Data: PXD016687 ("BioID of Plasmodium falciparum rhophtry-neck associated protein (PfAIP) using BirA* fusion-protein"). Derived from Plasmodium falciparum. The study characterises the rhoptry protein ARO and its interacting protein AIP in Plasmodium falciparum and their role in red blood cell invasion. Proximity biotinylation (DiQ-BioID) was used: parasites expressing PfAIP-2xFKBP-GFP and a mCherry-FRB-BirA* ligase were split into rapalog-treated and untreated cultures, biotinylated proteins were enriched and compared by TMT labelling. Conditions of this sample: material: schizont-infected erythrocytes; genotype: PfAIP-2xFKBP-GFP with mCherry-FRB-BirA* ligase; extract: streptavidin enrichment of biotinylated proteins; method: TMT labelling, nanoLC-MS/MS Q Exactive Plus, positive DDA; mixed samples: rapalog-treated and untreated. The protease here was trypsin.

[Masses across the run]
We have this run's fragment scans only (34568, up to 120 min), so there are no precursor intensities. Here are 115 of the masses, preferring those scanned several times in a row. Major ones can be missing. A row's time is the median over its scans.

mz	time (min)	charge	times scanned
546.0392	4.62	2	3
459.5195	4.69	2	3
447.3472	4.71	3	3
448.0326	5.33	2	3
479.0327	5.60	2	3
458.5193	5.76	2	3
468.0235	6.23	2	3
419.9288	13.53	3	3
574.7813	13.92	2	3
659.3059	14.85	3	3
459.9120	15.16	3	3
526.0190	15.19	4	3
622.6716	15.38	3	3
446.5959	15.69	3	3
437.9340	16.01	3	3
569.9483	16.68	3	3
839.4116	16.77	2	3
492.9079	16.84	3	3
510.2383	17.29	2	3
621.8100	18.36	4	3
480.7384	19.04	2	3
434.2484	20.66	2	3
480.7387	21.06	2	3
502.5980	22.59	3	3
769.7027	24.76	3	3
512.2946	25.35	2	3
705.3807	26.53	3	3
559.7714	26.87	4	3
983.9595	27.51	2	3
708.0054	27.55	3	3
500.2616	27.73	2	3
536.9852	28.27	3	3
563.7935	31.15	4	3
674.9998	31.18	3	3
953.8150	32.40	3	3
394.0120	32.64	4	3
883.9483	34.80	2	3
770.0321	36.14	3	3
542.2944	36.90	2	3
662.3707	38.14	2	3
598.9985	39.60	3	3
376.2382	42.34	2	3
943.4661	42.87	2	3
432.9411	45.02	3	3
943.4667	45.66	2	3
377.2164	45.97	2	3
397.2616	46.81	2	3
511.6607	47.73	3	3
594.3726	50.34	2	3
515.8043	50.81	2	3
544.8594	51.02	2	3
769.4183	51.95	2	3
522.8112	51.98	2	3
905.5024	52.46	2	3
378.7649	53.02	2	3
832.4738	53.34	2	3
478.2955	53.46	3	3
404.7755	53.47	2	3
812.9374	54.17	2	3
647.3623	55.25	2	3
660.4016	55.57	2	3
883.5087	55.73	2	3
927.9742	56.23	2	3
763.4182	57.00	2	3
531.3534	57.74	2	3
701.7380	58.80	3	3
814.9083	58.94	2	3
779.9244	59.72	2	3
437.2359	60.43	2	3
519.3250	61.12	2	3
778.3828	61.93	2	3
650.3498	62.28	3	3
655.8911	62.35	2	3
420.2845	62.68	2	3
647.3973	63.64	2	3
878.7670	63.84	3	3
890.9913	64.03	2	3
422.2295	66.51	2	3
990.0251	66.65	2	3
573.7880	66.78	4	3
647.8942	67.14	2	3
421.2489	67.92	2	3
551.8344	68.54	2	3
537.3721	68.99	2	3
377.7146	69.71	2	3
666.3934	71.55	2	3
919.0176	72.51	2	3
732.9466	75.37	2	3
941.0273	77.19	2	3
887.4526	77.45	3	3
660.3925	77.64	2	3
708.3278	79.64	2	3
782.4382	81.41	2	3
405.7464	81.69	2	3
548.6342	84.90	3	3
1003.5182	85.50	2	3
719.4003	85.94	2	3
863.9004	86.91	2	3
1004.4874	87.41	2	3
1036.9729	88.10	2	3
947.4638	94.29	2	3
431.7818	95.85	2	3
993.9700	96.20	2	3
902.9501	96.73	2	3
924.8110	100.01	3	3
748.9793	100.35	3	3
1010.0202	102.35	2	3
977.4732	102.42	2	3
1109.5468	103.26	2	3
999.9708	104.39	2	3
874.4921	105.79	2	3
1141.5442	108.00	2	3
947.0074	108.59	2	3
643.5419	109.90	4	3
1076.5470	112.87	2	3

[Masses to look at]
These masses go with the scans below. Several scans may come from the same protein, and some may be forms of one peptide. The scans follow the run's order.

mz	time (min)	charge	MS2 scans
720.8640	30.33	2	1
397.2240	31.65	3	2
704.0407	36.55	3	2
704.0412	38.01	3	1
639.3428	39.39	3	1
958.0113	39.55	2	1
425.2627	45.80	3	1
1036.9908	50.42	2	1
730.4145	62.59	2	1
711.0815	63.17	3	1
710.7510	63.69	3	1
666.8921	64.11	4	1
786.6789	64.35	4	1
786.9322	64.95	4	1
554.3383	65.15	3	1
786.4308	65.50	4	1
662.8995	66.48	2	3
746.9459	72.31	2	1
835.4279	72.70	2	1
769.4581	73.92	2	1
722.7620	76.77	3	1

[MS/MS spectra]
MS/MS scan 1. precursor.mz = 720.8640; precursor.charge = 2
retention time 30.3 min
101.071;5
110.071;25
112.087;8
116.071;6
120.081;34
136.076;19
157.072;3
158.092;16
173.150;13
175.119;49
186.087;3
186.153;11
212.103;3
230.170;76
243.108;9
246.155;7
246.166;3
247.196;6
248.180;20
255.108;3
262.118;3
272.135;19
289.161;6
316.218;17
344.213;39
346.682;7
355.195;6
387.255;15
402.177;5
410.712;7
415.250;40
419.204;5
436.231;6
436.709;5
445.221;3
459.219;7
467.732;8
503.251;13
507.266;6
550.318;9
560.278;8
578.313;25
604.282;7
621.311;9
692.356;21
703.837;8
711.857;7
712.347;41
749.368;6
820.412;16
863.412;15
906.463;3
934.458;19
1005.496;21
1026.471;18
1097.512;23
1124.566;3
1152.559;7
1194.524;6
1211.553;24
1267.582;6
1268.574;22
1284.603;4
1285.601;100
Candidates: {"(+229.16)-NAYNQNAFNR": "99%"}
Source protein: Inner membrane complex protein 1c, putative (PF3D7_1003600, Q8IK01)
Explained peaks:
175.119,y1
289.161,y2
436.231,y3
507.266,y4
621.311,y5
749.368,y6
863.412,y7
1026.471,y8
1097.512,y9
344.213,b1
415.250,b2
578.313,b3
692.356,b4
820.412,b5
934.458,b6
1005.496,b7
1152.559,b8
158.092,y1-NH3
272.135,y2-NH3
419.204,y3-NH3
604.282,y5-NH3
316.218,a1
387.255,a2
550.318,a3
906.463,a6
1124.566,a8
711.857,precursor-H2O++
712.347,precursor-NH3++
186.087,NA internal
243.108,NQ internal
262.118,FN internal
101.071,immonium Q
112.087,immonium R-NH3
120.081,immonium F
136.076,immonium Y
230.170,tag ion

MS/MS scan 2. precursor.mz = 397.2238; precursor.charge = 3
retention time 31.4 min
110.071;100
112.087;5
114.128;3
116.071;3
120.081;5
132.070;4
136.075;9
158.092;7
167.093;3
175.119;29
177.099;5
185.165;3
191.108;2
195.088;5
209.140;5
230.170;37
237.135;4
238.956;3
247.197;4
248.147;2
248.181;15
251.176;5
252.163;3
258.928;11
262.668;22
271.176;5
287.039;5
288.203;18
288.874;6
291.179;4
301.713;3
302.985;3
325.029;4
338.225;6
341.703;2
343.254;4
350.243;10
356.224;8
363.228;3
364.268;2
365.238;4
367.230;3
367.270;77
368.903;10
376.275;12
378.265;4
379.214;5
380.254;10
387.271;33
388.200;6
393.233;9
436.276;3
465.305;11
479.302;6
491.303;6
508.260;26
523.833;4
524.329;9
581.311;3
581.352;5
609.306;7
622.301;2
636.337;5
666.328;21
Candidates: {"(+229.16)-YDTGHVLR": "99%"}
Source protein: Eukaryotic translation initiation factor 2-alpha kinase PK4 (PK4, C6KTB8)
Explained peaks:
175.119,y1
288.203,y2
387.271,y3
524.329,y4
262.668,y4++
581.352,y5
291.179,y5++
341.703,y6++
393.233,b1
508.260,b2
609.306,b3
666.328,b4
158.092,y1-NH3
271.176,y2-NH3
365.238,a1
581.311,a3
167.093,GH-CO internal
195.088,GH internal
209.140,HV-CO internal
237.135,HV internal
110.071,immonium H
112.087,immonium R-NH3
136.075,immonium Y
230.170,tag ion

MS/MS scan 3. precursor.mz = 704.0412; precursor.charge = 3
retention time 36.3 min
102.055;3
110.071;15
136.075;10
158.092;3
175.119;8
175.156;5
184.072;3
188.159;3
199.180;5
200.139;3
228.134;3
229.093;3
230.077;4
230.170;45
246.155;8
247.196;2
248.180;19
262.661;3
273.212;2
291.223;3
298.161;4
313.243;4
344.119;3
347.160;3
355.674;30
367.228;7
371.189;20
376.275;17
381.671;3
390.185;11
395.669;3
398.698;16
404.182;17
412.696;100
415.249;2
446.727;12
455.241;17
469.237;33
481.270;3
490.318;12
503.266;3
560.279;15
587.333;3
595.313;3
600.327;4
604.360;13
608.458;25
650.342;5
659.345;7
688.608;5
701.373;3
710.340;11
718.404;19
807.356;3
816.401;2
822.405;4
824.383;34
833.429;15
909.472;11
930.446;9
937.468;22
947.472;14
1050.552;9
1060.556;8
Candidates: {"(+229.16)-HNNDNIIINN(+0.98)NNNK(+229.16)": "95%"}
Source protein: Eukaryotic translation initiation factor 2-alpha kinase PK4 (PK4, C6KTB8)
Explained peaks:
376.275,y1
490.318,y2
604.360,y3
718.404,y4
833.429,y5
947.472,y6
1060.556,y7
367.228,b1
481.270,b2
595.313,b3
298.161,b3++
710.340,b4
355.674,b4++
824.383,b5
412.696,b5++
937.468,b6
469.237,b6++
1050.552,b7
701.373,y4-NH3
816.401,y5-NH3
930.446,y6-NH3
347.160,b4-NH3++
807.356,b5-NH3
404.182,b5-NH3++
909.472,a6
200.139,NI-CO internal
228.134,NI internal
229.093,NN internal
230.077,ND internal
344.119,NND internal
110.071,immonium H
230.170,tag ion

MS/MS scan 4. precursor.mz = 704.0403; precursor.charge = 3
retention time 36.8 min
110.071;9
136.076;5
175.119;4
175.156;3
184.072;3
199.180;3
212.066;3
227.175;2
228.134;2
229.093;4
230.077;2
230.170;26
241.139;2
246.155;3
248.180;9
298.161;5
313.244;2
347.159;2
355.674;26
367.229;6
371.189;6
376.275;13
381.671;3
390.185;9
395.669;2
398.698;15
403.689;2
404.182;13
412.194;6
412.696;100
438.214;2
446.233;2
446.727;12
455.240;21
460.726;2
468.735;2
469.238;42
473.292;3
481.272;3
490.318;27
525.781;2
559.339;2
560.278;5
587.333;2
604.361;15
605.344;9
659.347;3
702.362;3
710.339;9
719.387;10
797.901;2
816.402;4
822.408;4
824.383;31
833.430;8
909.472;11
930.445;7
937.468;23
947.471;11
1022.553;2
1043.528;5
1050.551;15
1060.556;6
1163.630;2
Same precursor as scan 3. A modification may sit on another residue here, which would move the fragments between the two sites. The peaks in common include scan 3's b6, b6++, b7, y1, y2, y5, y6 and y7.
Candidates: {"(+229.16)-HNNDNIIINNNN(+0.98)NK(+229.16)": "75%", "(+229.16)-HNNDNIIINNN(+0.98)NNK(+229.16)": "20%"}
These differ only in where the modification sits.
Source protein: Eukaryotic translation initiation factor 2-alpha kinase PK4 (PK4, C6KTB8)
Explained peaks, assuming the first:
376.275,y1
490.318,y2
605.344,y3
719.387,y4
833.430,y5
947.471,y6
1060.556,y7
367.229,b1
481.272,b2
241.139,b2++
298.161,b3++
710.339,b4
355.674,b4++
824.383,b5
412.696,b5++
937.468,b6
469.238,b6++
1050.551,b7
525.781,b7++
1163.630,b8
473.292,y2-NH3
587.333,y3-H2O
702.362,y4-NH3
816.402,y5-NH3
930.445,y6-NH3
1043.528,y7-NH3
347.159,b4-NH3++
403.689,b5-H2O++
404.182,b5-NH3++
460.726,b6-NH3++
909.472,a6
1022.553,a7
199.180,II-CO internal
227.175,II internal
228.134,NI internal
229.093,NN internal
230.077,ND internal
110.071,immonium H
230.170,tag ion

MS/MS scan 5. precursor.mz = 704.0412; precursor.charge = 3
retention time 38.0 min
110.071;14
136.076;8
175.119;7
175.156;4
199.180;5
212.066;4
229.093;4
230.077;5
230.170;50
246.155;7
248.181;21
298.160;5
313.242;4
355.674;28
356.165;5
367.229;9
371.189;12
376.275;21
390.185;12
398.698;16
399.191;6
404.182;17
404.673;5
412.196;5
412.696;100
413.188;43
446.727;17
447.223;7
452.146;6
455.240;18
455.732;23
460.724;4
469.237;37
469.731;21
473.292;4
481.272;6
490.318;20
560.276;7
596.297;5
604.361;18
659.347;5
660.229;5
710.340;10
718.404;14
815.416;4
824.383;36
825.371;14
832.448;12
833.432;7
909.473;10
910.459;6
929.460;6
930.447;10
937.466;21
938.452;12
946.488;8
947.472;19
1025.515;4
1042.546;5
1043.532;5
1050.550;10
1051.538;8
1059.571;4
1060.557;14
Same precursor as scan 3, but 2 min later. Shared peaks include that scan's b7, y1, y2, y3, y4, y5, y6 and y7.
Candidates: {"(+229.16)-HNNDNIIINN(+0.98)NNNK(+229.16)": "65%", "(+229.16)-HNNDNIIIN(+0.98)NNNNK(+229.16)": "25%"}
These differ only in where the modification sits.
Source protein: Eukaryotic translation initiation factor 2-alpha kinase PK4 (PK4, C6KTB8)
Explained peaks, assuming the first:
376.275,y1
490.318,y2
604.361,y3
718.404,y4
833.432,y5
947.472,y6
1060.557,y7
815.416,y12++
367.229,b1
481.272,b2
298.160,b3++
710.340,b4
355.674,b4++
824.383,b5
412.696,b5++
937.466,b6
469.237,b6++
1050.550,b7
473.292,y2-NH3
930.447,y6-NH3
1043.532,y7-NH3
404.182,b5-NH3++
460.724,b6-NH3++
909.473,a6
229.093,NN internal
230.077,ND internal
110.071,immonium H
230.170,tag ion

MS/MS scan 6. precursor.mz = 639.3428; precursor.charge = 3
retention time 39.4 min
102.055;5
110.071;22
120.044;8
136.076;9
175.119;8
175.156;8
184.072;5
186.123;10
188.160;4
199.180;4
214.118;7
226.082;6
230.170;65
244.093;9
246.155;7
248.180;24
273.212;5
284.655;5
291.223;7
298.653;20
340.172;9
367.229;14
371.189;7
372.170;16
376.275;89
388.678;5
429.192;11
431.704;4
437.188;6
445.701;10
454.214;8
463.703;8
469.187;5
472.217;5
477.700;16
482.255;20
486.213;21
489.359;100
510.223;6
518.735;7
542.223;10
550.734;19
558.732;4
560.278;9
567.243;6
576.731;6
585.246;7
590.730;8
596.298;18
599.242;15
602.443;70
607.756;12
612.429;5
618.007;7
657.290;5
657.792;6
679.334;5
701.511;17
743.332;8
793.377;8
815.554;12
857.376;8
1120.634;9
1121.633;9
Candidates: {"(+229.16)-HDNM(+15.99)NNENVIIK(+229.16) selected as M+1": "99%"}
Source protein: Eukaryotic translation initiation factor 2-alpha kinase PK4 (PK4, C6KTB8)
Explained peaks:
376.275,y1
489.359,y2
602.443,y3
701.511,y4
815.554,y5
367.229,b1
482.255,b2
596.298,b3
298.653,b3++
743.332,b4
372.170,b4++
857.376,b5
429.192,b5++
486.213,b6++
550.734,b7++
607.756,b8++
657.290,b9++
679.334,b4-CH4SO
793.377,b5-CH4SO
477.700,b6-NH3++
542.223,b7-NH3++
599.242,b8-NH3++
186.123,NV-CO internal
214.118,NV internal
226.082,NE-H2O internal
244.093,NE internal
102.055,immonium E
110.071,immonium H
230.170,tag ion
657.792,b9++ isotope

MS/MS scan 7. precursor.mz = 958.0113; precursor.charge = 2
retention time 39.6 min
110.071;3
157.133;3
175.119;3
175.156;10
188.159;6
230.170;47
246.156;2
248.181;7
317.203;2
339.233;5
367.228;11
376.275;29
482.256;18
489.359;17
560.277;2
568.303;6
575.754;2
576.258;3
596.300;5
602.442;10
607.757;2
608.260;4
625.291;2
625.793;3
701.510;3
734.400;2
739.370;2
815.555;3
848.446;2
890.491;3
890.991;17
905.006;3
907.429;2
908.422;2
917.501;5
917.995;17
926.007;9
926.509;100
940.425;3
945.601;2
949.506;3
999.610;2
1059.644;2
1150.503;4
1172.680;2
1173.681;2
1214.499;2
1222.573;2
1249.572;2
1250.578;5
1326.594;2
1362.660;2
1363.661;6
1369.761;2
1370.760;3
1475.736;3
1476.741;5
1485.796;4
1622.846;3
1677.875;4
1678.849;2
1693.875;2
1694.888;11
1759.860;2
Candidates: {"(+229.16)-HDNM(+15.99)NNENVIIK(+229.16)": "99%"}
Source protein: Eukaryotic translation initiation factor 2-alpha kinase PK4 (PK4, C6KTB8)
Explained peaks:
376.275,y1
489.359,y2
602.442,y3
701.510,y4
815.555,y5
1172.680,y8
367.228,b1
482.256,b2
596.300,b3
1214.499,b8
607.757,b8++
1369.761,y10-CH4SO
1150.503,b8-CH4SO
1249.572,b9-CH4SO
1362.660,b10-CH4SO
1475.736,b11-CH4SO
339.233,a1
568.303,a3
926.007,precursor-CH4SO++
110.071,immonium H
230.170,tag ion
1173.681,y8 isotope
1370.760,y10-CH4SO isotope

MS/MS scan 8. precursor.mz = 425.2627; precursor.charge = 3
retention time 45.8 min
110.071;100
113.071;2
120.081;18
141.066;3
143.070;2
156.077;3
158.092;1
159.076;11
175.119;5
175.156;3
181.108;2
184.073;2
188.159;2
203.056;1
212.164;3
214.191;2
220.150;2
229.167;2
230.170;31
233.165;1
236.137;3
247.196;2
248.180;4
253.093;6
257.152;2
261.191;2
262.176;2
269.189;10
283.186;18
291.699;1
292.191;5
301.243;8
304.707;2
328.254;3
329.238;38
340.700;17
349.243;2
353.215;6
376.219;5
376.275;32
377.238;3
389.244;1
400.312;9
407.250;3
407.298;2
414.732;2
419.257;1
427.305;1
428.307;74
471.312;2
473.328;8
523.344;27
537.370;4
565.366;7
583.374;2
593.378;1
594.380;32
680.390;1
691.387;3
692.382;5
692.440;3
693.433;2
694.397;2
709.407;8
Candidates: {"(+229.16)-VVHN(+0.98)AFK(+229.16)": "98%"}
Source protein: Eukaryotic translation initiation factor 2-alpha kinase PK4 (PK4, C6KTB8)
Explained peaks:
376.275,y1
523.344,y2
262.176,y2++
594.380,y3
709.407,y4
329.238,b1
428.307,b2
565.366,b3
283.186,b3++
680.390,b4
340.700,b4++
376.219,b5++
692.382,y4-NH3
301.243,a1
400.312,a2
537.370,a3
419.257,precursor-H2O+++
253.093,HN(+0.98) internal
110.071,immonium H
120.081,immonium F
230.170,tag ion

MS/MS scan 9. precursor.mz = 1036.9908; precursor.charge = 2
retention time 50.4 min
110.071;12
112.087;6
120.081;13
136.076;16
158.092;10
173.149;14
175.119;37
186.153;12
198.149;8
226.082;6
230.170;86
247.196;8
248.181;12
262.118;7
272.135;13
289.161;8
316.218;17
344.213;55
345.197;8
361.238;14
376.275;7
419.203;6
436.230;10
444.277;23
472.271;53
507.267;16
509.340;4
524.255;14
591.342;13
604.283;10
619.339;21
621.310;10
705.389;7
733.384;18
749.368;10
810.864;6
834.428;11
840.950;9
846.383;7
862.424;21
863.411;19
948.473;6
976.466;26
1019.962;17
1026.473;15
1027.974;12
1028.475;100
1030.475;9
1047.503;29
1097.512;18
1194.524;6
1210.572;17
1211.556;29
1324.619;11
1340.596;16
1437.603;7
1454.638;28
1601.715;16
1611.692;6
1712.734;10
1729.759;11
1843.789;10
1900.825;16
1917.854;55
Against scan 1, the neutral mass is about 632.25 Da heavier. Recurring here: scan 1's y2, y3, y4, y5, y6, y7, y8 and y9. Shifted by that mass: that scan's b2 to 1047.503 (b7 here), b3 to 1210.572 (b8 here), b4 to 1324.619 (b9 here).
Candidates: {"(+229.16)-NQFNENAYNQNAFNR": "99%"}
Source protein: Inner membrane complex protein 1c, putative (PF3D7_1003600, Q8IK01)
Explained peaks:
175.119,y1
289.161,y2
436.230,y3
507.267,y4
621.310,y5
749.368,y6
863.411,y7
1026.473,y8
1097.512,y9
1211.556,y10
1340.596,y11
1454.638,y12
1601.715,y13
1729.759,y14
344.213,b1
472.271,b2
619.339,b3
733.384,b4
862.424,b5
976.466,b6
1047.503,b7
1210.572,b8
1324.619,b9
158.092,y1-NH3
272.135,y2-NH3
419.203,y3-NH3
604.283,y5-NH3
846.383,y7-NH3
1194.524,y10-NH3
1437.603,y12-NH3
1712.734,y14-NH3
1030.475,b7-NH3
316.218,a1
444.277,a2
591.342,a3
705.389,a4
834.428,a5
948.473,a6
1028.475,precursor-NH3++
262.118,FN internal
112.087,immonium R-NH3
120.081,immonium F
136.076,immonium Y
230.170,tag ion

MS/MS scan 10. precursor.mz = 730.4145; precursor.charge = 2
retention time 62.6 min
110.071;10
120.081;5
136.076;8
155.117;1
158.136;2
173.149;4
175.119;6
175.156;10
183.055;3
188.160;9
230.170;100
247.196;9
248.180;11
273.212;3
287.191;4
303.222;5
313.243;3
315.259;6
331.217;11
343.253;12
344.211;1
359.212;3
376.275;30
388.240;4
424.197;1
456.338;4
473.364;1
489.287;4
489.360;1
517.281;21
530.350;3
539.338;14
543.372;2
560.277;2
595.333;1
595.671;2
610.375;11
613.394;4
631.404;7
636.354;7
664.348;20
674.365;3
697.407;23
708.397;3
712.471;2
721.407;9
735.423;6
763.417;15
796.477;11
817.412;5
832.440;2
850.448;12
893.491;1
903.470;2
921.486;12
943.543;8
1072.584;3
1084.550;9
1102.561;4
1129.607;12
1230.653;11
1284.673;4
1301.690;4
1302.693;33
Candidates: {"(+229.16)-TGEFVSAYK(+229.16)": "99%"}
Source protein: Protein phosphatase, putative (PF3D7_1127000, Q8II93)
Explained peaks:
376.275,y1
539.338,y2
610.375,y3
697.407,y4
796.477,y5
943.543,y6
1072.584,y7
1129.607,y8
331.217,b1
388.240,b2
517.281,b3
664.348,b4
763.417,b5
850.448,b6
921.486,b7
1084.550,b8
832.440,b6-H2O
903.470,b7-H2O
303.222,a1
489.287,a3
636.354,a4
735.423,a5
893.491,a7
721.407,precursor-H2O++
120.081,immonium F
136.076,immonium Y
230.170,tag ion

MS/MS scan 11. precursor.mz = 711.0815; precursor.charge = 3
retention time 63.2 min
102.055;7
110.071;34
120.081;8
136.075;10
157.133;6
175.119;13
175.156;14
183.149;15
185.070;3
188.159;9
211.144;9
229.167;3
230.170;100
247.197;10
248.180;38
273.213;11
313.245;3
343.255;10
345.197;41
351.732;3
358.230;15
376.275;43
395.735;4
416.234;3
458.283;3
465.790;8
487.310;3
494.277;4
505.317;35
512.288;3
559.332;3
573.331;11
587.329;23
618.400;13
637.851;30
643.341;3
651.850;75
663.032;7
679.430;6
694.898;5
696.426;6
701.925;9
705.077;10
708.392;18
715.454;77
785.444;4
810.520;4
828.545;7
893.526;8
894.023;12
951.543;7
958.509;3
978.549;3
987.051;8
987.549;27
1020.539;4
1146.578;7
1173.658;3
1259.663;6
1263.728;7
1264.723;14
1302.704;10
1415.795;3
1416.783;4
Candidates: {"(+229.16)-N(+0.98)K(+229.16)VENEEIPIEK(+229.16) selected as M+1": "90%"}
Source protein: Eukaryotic translation initiation factor 2-alpha kinase PK4 (PK4, C6KTB8)
Explained peaks:
376.275,y1
505.317,y2
618.400,y3
715.454,y4
358.230,y4++
828.545,y5
893.526,y11++
345.197,b1
351.732,b2++
465.790,b4++
1173.658,b6
587.329,b6++
1302.704,b7
651.850,b7++
708.392,b8++
487.310,y2-H2O
810.520,y5-H2O
643.341,b7-NH3++
705.077,precursor-NH3+++
183.149,IP-CO internal
211.144,IP internal
102.055,immonium E
230.170,tag ion
894.023,y11++ isotope

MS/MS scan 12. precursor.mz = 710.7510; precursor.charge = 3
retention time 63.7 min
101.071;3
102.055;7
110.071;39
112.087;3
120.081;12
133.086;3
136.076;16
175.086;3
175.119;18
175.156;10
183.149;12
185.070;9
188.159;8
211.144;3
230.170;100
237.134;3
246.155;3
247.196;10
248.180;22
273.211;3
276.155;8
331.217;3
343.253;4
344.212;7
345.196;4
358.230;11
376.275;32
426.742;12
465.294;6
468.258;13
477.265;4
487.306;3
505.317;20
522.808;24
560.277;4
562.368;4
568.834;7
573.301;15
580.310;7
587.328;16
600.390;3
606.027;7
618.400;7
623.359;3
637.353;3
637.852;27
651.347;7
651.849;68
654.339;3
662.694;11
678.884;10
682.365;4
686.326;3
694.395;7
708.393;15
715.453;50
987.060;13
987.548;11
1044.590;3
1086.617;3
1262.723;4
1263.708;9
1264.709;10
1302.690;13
Candidates: {"(+229.16)-NK(+229.16)VEN(+0.98)EEIPIEK(+229.16)": "95%"}
Source protein: Eukaryotic translation initiation factor 2-alpha kinase PK4 (PK4, C6KTB8)
Explained peaks:
376.275,y1
505.317,y2
618.400,y3
715.453,y4
358.230,y4++
1086.617,y7
344.212,b1
465.294,b4++
522.808,b5++
587.328,b6++
1302.690,b7
651.849,b7++
708.393,b8++
487.306,y2-H2O
600.390,y3-H2O
102.055,immonium E
230.170,tag ion

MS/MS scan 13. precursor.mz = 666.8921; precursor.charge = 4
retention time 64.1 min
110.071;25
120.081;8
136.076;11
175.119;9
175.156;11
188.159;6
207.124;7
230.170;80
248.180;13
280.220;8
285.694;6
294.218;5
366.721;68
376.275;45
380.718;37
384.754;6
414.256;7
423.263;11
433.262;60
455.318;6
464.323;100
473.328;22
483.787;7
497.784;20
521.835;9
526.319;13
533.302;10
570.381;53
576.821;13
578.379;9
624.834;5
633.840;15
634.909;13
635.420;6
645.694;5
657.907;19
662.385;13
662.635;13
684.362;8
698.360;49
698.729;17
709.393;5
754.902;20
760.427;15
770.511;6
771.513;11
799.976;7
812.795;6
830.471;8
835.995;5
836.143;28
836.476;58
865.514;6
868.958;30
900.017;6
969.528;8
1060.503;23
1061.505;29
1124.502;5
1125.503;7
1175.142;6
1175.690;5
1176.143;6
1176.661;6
Candidates: {"(+229.16)-K(+229.16)YDEASNELLDK(+229.16)PPK(+229.16) selected as M+1": "99%"}
Source protein: Eukaryotic translation initiation factor 2-alpha kinase PK4 (PK4, C6KTB8)
Explained peaks:
376.275,y1
473.328,y2
570.381,y3
285.694,y3++
464.323,y4++
521.835,y5++
578.379,y6++
799.976,y10++
900.017,y12++
294.218,b1++
865.514,b3
433.262,b3++
497.784,b4++
533.302,b5++
576.821,b6++
633.840,b7++
698.360,b8++
754.902,b9++
868.958,b11++
698.729,b12+++
455.318,y2-H2O
624.834,b7-H2O++
662.385,precursor-NH3++++
136.076,immonium Y
230.170,tag ion
662.635,precursor-NH3++++ isotope

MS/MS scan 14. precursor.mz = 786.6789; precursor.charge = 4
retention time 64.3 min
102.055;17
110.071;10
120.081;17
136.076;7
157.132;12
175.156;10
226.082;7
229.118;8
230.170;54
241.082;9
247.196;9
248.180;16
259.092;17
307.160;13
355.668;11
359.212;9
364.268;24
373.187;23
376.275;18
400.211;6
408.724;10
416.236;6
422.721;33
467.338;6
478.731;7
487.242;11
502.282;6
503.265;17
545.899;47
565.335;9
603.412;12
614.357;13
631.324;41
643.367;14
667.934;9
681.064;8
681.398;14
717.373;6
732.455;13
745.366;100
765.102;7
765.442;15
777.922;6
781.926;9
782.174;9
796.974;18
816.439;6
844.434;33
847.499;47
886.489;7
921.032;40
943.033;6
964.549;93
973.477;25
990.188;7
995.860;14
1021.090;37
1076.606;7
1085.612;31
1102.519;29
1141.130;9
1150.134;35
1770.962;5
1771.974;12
Candidates: {"(+229.16)-EGSQNVEELSFTEEEN(+0.98)K(+229.16)K(+229.16)K(+229.16) selected as M+1": "90%"}
Source protein: Eukaryotic translation initiation factor 2-alpha kinase PK4 (PK4, C6KTB8)
Explained peaks:
376.275,y1
545.899,y3++
364.268,y3+++
603.412,y4++
667.934,y5++
732.455,y6++
796.974,y7++
847.499,y8++
565.335,y8+++
921.032,y9++
614.357,y9+++
964.549,y10++
643.367,y10+++
1021.090,y11++
681.064,y11+++
1085.612,y12++
1150.134,y13++
359.212,b1
416.236,b2
503.265,b3
631.324,b4
745.366,b5
844.434,b6
973.477,b7
1102.519,b8
1076.606,y12-H2O++
1141.130,y13-H2O++
717.373,a5
816.439,a6
781.926,precursor-H2O++++
782.174,precursor-NH3++++
229.118,VE internal
241.082,EE-H2O internal
259.092,EE internal
102.055,immonium E
120.081,immonium F
230.170,tag ion
681.398,y11+++ isotope

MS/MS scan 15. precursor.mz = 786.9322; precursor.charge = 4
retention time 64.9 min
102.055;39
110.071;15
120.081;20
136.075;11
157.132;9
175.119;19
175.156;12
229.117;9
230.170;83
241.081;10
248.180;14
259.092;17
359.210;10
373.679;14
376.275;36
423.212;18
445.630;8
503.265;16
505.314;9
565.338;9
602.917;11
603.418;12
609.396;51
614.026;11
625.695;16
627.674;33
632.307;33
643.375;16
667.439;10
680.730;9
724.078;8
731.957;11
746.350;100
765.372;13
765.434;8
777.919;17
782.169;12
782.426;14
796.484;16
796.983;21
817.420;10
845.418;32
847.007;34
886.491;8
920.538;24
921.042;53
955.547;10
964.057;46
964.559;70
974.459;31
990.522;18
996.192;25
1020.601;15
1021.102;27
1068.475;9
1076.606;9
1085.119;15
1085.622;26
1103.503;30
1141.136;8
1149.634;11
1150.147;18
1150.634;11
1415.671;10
Candidates: {"(+229.16)-EGSQ(+0.98)NVEELSFTEEENK(+229.16)K(+229.16)K(+229.16) selected as M+2": "75%", "(+229.16)-EGSQN(+0.98)VEELSFTEEENK(+229.16)K(+229.16)K(+229.16) selected as M+2": "15%"}
Source protein: Eukaryotic translation initiation factor 2-alpha kinase PK4 (PK4, C6KTB8)
Explained peaks, assuming the first:
376.275,y1
602.917,y4++
667.439,y5++
731.957,y6++
796.484,y7++
847.007,y8++
920.538,y9++
614.026,y9+++
964.057,y10++
1020.601,y11++
680.730,y11+++
1085.119,y12++
1149.634,y13++
359.210,b1
503.265,b3
632.307,b4
746.350,b5
845.418,b6
974.459,b7
1103.503,b8
955.547,y10-NH3++
1076.606,y12-NH3++
1141.136,y13-NH3++
817.420,a6
782.169,precursor-NH3++++
229.117,VE internal
241.081,EE-H2O internal
259.092,EE internal
102.055,immonium E
120.081,immonium F
230.170,tag ion
603.418,y4++ isotope
782.426,precursor-NH3++++ isotope
796.983,y7++ isotope
921.042,y9++ isotope
964.559,y10++ isotope
1021.102,y11++ isotope
1085.622,y12++ isotope

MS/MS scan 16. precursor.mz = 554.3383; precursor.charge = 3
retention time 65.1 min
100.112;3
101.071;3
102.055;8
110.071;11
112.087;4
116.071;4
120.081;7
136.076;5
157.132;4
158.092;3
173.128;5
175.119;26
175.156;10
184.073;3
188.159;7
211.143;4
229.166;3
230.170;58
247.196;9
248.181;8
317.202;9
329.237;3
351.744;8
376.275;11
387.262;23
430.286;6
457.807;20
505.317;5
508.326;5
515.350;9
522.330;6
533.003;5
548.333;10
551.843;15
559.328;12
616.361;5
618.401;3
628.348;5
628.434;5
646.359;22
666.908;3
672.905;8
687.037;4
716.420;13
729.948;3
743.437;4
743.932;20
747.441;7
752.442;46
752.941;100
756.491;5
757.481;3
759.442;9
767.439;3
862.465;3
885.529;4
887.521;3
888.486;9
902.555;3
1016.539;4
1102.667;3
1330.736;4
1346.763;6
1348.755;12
Candidates: {"(+229.16)-SIESIEQIK(+229.16)R": "99%"}
Source protein: AP2 domain transcription factor, putative (PF3D7_1139300, Q8IHX2)
Explained peaks:
175.119,y1
387.262,y4++
902.555,y5
508.326,y6++
1102.667,y7
551.843,y7++
616.361,y8++
672.905,y9++
317.202,b1
430.286,b2
559.328,b3
646.359,b4
759.442,b5
888.486,b6
1016.539,b7
158.092,y1-NH3
515.350,y2-NH3
628.434,y3-NH3
756.491,y4-NH3
885.529,y5-NH3
628.348,b4-H2O
548.333,precursor-H2O+++
101.071,immonium Q
102.055,immonium E
112.087,immonium R-NH3
230.170,tag ion

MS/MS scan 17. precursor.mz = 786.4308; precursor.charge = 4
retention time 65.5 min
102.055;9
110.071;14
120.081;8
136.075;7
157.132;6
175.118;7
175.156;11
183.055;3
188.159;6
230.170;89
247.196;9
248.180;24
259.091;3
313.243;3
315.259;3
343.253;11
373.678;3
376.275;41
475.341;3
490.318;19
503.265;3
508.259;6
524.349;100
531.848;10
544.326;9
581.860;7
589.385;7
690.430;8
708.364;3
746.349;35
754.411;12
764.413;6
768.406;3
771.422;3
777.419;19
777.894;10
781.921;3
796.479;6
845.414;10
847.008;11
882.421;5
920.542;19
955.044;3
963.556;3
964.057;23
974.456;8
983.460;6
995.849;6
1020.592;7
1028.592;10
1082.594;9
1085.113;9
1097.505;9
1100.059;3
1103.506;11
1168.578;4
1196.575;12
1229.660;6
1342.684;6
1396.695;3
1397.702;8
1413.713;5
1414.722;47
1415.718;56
Candidates: {"(+229.16)-EGSQN(+0.98)VEELSFTEEENK(+229.16)K(+229.16)K(+229.16)": "70%", "(+229.16)-EGSQ(+0.98)NVEELSFTEEENK(+229.16)K(+229.16)K(+229.16)": "25%"}
These differ only in where the modification sits.
Source protein: Eukaryotic translation initiation factor 2-alpha kinase PK4 (PK4, C6KTB8)
Explained peaks, assuming the first:
376.275,y1
796.479,y7++
847.008,y8++
920.542,y9++
964.057,y10++
1020.592,y11++
1085.113,y12++
503.265,b3
746.349,b5
845.414,b6
974.456,b7
1103.506,b8
955.044,y10-H2O++
1196.575,b17-H2O++
781.921,precursor-H2O++++
102.055,immonium E
120.081,immonium F
230.170,tag ion

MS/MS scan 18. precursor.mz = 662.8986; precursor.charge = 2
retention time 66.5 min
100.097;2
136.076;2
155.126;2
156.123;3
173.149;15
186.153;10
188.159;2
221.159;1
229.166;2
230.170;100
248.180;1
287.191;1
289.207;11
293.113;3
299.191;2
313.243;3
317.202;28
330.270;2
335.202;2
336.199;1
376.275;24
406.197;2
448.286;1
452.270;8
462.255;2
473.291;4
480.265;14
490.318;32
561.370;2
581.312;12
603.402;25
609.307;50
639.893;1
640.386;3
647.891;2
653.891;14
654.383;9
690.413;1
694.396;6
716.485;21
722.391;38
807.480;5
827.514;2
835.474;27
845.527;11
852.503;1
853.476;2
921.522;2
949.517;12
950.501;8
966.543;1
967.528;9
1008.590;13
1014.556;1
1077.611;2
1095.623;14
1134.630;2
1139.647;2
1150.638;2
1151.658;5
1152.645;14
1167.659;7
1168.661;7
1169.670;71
Candidates: {"(+229.16)-SYELLNK(+229.16)": "99%"}
Source protein: Inner membrane complex protein 1c, putative (PF3D7_1003600, Q8IK01)
Explained peaks:
376.275,y1
490.318,y2
603.402,y3
716.485,y4
845.527,y5
1008.590,y6
317.202,b1
480.265,b2
609.307,b3
722.391,b4
835.474,b5
949.517,b6
473.291,y2-NH3
827.514,y5-H2O
462.255,b2-H2O
289.207,a1
452.270,a2
581.312,a3
694.396,a4
807.480,a5
921.522,a6
653.891,precursor-H2O++
654.383,precursor-NH3++
293.113,YE internal
406.197,YEL internal
136.076,immonium Y
230.170,tag ion

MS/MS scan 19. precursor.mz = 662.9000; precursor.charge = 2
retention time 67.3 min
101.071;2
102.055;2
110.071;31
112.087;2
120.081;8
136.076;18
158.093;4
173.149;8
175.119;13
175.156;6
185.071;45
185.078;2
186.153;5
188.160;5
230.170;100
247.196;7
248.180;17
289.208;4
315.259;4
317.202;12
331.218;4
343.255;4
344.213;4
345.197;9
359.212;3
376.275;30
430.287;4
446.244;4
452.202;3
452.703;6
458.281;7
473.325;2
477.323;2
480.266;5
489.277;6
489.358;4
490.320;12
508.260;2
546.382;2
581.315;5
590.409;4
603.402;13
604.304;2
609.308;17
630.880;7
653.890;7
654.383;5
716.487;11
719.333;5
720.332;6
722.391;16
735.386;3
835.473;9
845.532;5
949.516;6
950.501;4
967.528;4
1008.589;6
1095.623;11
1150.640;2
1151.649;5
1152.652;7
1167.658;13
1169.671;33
The same precursor as scan 18. Shared peaks include scan 18's b5, b6, y1, y2, y3, y4, y5 and y6.
Candidates: {"(+229.16)-SYELLNK(+229.16)": "98%"}
Source protein: Inner membrane complex protein 1c, putative (PF3D7_1003600, Q8IK01)
Explained peaks:
376.275,y1
490.320,y2
603.402,y3
716.487,y4
845.532,y5
1008.589,y6
317.202,b1
480.266,b2
609.308,b3
722.391,b4
835.473,b5
949.516,b6
289.208,a1
581.315,a3
653.890,precursor-H2O++
654.383,precursor-NH3++
102.055,immonium E
136.076,immonium Y
230.170,tag ion

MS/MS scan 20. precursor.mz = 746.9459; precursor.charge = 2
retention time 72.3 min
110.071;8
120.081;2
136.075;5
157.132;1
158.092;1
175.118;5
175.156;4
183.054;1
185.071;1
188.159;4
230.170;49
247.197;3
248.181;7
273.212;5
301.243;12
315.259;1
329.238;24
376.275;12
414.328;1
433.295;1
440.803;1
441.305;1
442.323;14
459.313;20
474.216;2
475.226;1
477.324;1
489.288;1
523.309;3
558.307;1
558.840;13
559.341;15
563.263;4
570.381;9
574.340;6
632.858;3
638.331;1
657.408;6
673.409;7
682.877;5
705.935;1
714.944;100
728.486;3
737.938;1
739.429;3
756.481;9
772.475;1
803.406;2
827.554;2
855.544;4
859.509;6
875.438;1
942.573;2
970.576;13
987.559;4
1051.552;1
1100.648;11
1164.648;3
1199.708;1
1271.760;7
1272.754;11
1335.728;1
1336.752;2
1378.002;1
Candidates: {"(+229.16)-VIQSVVDM(+15.99)K(+229.16)": "99%"}
Source protein: Eukaryotic translation initiation factor 2-alpha kinase PK4 (PK4, C6KTB8)
Explained peaks:
376.275,y1
523.309,y2
638.331,y3
1051.552,y7
1164.648,y8
329.238,b1
442.323,b2
570.381,b3
657.408,b4
756.481,b5
855.544,b6
970.576,b7
459.313,y2-CH4SO
574.340,y3-CH4SO
673.409,y4-CH4SO
772.475,y5-CH4SO
859.509,y6-CH4SO
987.559,y7-CH4SO
1100.648,y8-CH4SO
301.243,a1
414.328,a2
728.486,a5
827.554,a6
714.944,precursor-CH4SO++
737.938,precursor-H2O++
230.170,tag ion

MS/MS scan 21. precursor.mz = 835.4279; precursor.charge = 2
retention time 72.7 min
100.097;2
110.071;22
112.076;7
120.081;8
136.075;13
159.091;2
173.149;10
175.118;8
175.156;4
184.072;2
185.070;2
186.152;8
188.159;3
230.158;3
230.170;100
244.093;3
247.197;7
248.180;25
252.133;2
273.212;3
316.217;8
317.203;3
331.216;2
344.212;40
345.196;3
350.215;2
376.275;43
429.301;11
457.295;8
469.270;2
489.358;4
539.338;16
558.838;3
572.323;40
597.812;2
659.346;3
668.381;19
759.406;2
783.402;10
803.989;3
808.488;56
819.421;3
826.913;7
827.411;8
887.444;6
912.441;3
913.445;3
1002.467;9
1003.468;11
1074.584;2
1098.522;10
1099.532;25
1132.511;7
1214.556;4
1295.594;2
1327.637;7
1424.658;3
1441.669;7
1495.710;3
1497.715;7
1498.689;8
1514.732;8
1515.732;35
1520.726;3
Candidates: {"(+229.16)-NIDWEDEYK(+229.16)": "99%"}
Source protein: Inner membrane complex protein 1c, putative (PF3D7_1003600, Q8IK01)
Explained peaks:
376.275,y1
539.338,y2
668.381,y3
783.402,y4
912.441,y5
1098.522,y6
344.212,b1
457.295,b2
572.323,b3
887.444,b5
1002.467,b6
316.217,a1
429.301,a2
826.913,precursor-NH3++
136.075,immonium Y
159.091,immonium W
230.170,tag ion
827.411,precursor-NH3++ isotope
1003.468,b6 isotope

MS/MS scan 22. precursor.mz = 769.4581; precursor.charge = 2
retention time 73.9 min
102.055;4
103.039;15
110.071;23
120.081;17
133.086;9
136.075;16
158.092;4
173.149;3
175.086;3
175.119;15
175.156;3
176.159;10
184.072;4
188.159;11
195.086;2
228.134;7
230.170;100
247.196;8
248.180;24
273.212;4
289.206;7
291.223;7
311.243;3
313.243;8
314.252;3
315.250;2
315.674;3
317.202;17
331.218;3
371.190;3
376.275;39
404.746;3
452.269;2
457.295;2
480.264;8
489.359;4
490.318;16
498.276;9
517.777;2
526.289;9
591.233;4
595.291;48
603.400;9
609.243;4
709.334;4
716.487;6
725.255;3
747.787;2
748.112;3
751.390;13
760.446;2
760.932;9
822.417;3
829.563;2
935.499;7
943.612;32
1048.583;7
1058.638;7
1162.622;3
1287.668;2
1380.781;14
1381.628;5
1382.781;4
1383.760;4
Candidates: {"(+229.16)-SYN(+0.98)NLLINK(+229.16)": "99%"}
Source protein: Putative amino acid transporter AAT1 (AAT1, C6KTD0)
Explained peaks:
376.275,y1
490.318,y2
603.400,y3
716.487,y4
829.563,y5
943.612,y6
1058.638,y7
317.202,b1
480.264,b2
595.291,b3
709.334,b4
822.417,b5
935.499,b6
1048.583,b7
1162.622,b8
289.206,a1
452.269,a2
760.446,precursor-H2O++
760.932,precursor-NH3++
136.075,immonium Y
230.170,tag ion

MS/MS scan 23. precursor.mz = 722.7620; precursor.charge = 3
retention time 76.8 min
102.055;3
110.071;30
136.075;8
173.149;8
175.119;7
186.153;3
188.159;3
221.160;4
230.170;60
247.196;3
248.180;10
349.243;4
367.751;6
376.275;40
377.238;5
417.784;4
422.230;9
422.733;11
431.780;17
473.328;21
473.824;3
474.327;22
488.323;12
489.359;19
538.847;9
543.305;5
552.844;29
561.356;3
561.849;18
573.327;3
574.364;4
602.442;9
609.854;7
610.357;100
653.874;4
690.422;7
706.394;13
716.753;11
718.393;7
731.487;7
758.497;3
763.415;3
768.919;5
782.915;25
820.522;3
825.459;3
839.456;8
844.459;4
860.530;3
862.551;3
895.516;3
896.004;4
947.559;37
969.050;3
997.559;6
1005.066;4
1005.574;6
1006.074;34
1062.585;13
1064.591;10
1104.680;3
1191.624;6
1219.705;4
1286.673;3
Candidates: {"(+229.16)-FK(+229.16)QIEDSEEIIK(+229.16)": "99%"}
Source protein: Inner membrane complex protein 1c, putative (PF3D7_1003600, Q8IK01)
Explained peaks:
376.275,y1
489.359,y2
602.442,y3
731.487,y4
860.530,y5
947.559,y6
1062.585,y7
1191.624,y8
895.516,y11++
377.238,b1
367.751,b2++
862.551,b3
431.780,b3++
488.323,b4++
1104.680,b5
552.844,b5++
1219.705,b6
610.357,b6++
653.874,b7++
718.393,b8++
782.915,b9++
839.456,b10++
896.004,b11++
349.243,a1
716.753,precursor-H2O+++
102.055,immonium E
230.170,tag ion

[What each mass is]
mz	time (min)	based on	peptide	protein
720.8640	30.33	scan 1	(+229.16)-NAYNQNAFNR	Inner membrane complex protein 1c, putative (Q8IK01)
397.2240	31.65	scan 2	(+229.16)-YDTGHVLR	PK4
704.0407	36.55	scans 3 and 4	(+229.16)-HNNDNIIINN(+0.98)NNNK(+229.16)	PK4
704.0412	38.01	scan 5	(+229.16)-HNNDNIIINN(+0.98)NNNK(+229.16) (site uncertain)	PK4
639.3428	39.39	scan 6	(+229.16)-HDNM(+15.99)NNENVIIK(+229.16) selected as M+1	PK4
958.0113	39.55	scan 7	(+229.16)-HDNM(+15.99)NNENVIIK(+229.16)	PK4
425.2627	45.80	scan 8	(+229.16)-VVHN(+0.98)AFK(+229.16)	PK4
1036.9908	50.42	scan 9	(+229.16)-NQFNENAYNQNAFNR	Inner membrane complex protein 1c, putative (Q8IK01)
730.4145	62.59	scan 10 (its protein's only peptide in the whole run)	(+229.16)-TGEFVSAYK(+229.16)	Protein phosphatase, putative (Q8II93) (rests on one peptide)
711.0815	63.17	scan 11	(+229.16)-N(+0.98)K(+229.16)VENEEIPIEK(+229.16) selected as M+1	PK4
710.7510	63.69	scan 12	(+229.16)-NK(+229.16)VEN(+0.98)EEIPIEK(+229.16)	PK4
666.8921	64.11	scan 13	(+229.16)-K(+229.16)YDEASNELLDK(+229.16)PPK(+229.16) selected as M+1	PK4
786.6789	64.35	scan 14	(+229.16)-EGSQNVEELSFTEEEN(+0.98)K(+229.16)K(+229.16)K(+229.16) selected as M+1	PK4
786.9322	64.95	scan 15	(+229.16)-EGSQ(+0.98)NVEELSFTEEENK(+229.16)K(+229.16)K(+229.16) selected as M+2 (uncertain)	PK4
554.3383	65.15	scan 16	(+229.16)-SIESIEQIK(+229.16)R	AP2 domain transcription factor, putative (Q8IHX2)
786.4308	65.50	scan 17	(+229.16)-EGSQN(+0.98)VEELSFTEEENK(+229.16)K(+229.16)K(+229.16) (site uncertain)	PK4
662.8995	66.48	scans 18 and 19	(+229.16)-SYELLNK(+229.16)	Inner membrane complex protein 1c, putative (Q8IK01)
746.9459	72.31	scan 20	(+229.16)-VIQSVVDM(+15.99)K(+229.16)	PK4
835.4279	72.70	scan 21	(+229.16)-NIDWEDEYK(+229.16)	Inner membrane complex protein 1c, putative (Q8IK01)
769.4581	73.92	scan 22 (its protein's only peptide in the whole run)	(+229.16)-SYN(+0.98)NLLINK(+229.16)	AAT1 (rests on one peptide)
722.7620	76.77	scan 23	(+229.16)-FK(+229.16)QIEDSEEIIK(+229.16)	Inner membrane complex protein 1c, putative (Q8IK01)

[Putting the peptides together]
- Scans 1, 9, 18, 19, 21 and 23: 5 peptides of Inner membrane complex protein 1c, putative (PF3D7_1003600, Q8IK01). These scans cover residues 140-151, 159-167 and 193-214 of its 281 residues.
- Scans 2, 3, 4, 5, 6, 7, 8, 11, 12, 13, 14, 15, 17 and 20: 8 peptides of Eukaryotic translation initiation factor 2-alpha kinase PK4 (PK4, C6KTB8). These scans cover residues 861-883, 907-925, 1543-1549, 2043-2056, 2466-2477 and 3034-3054 of its 3072 residues.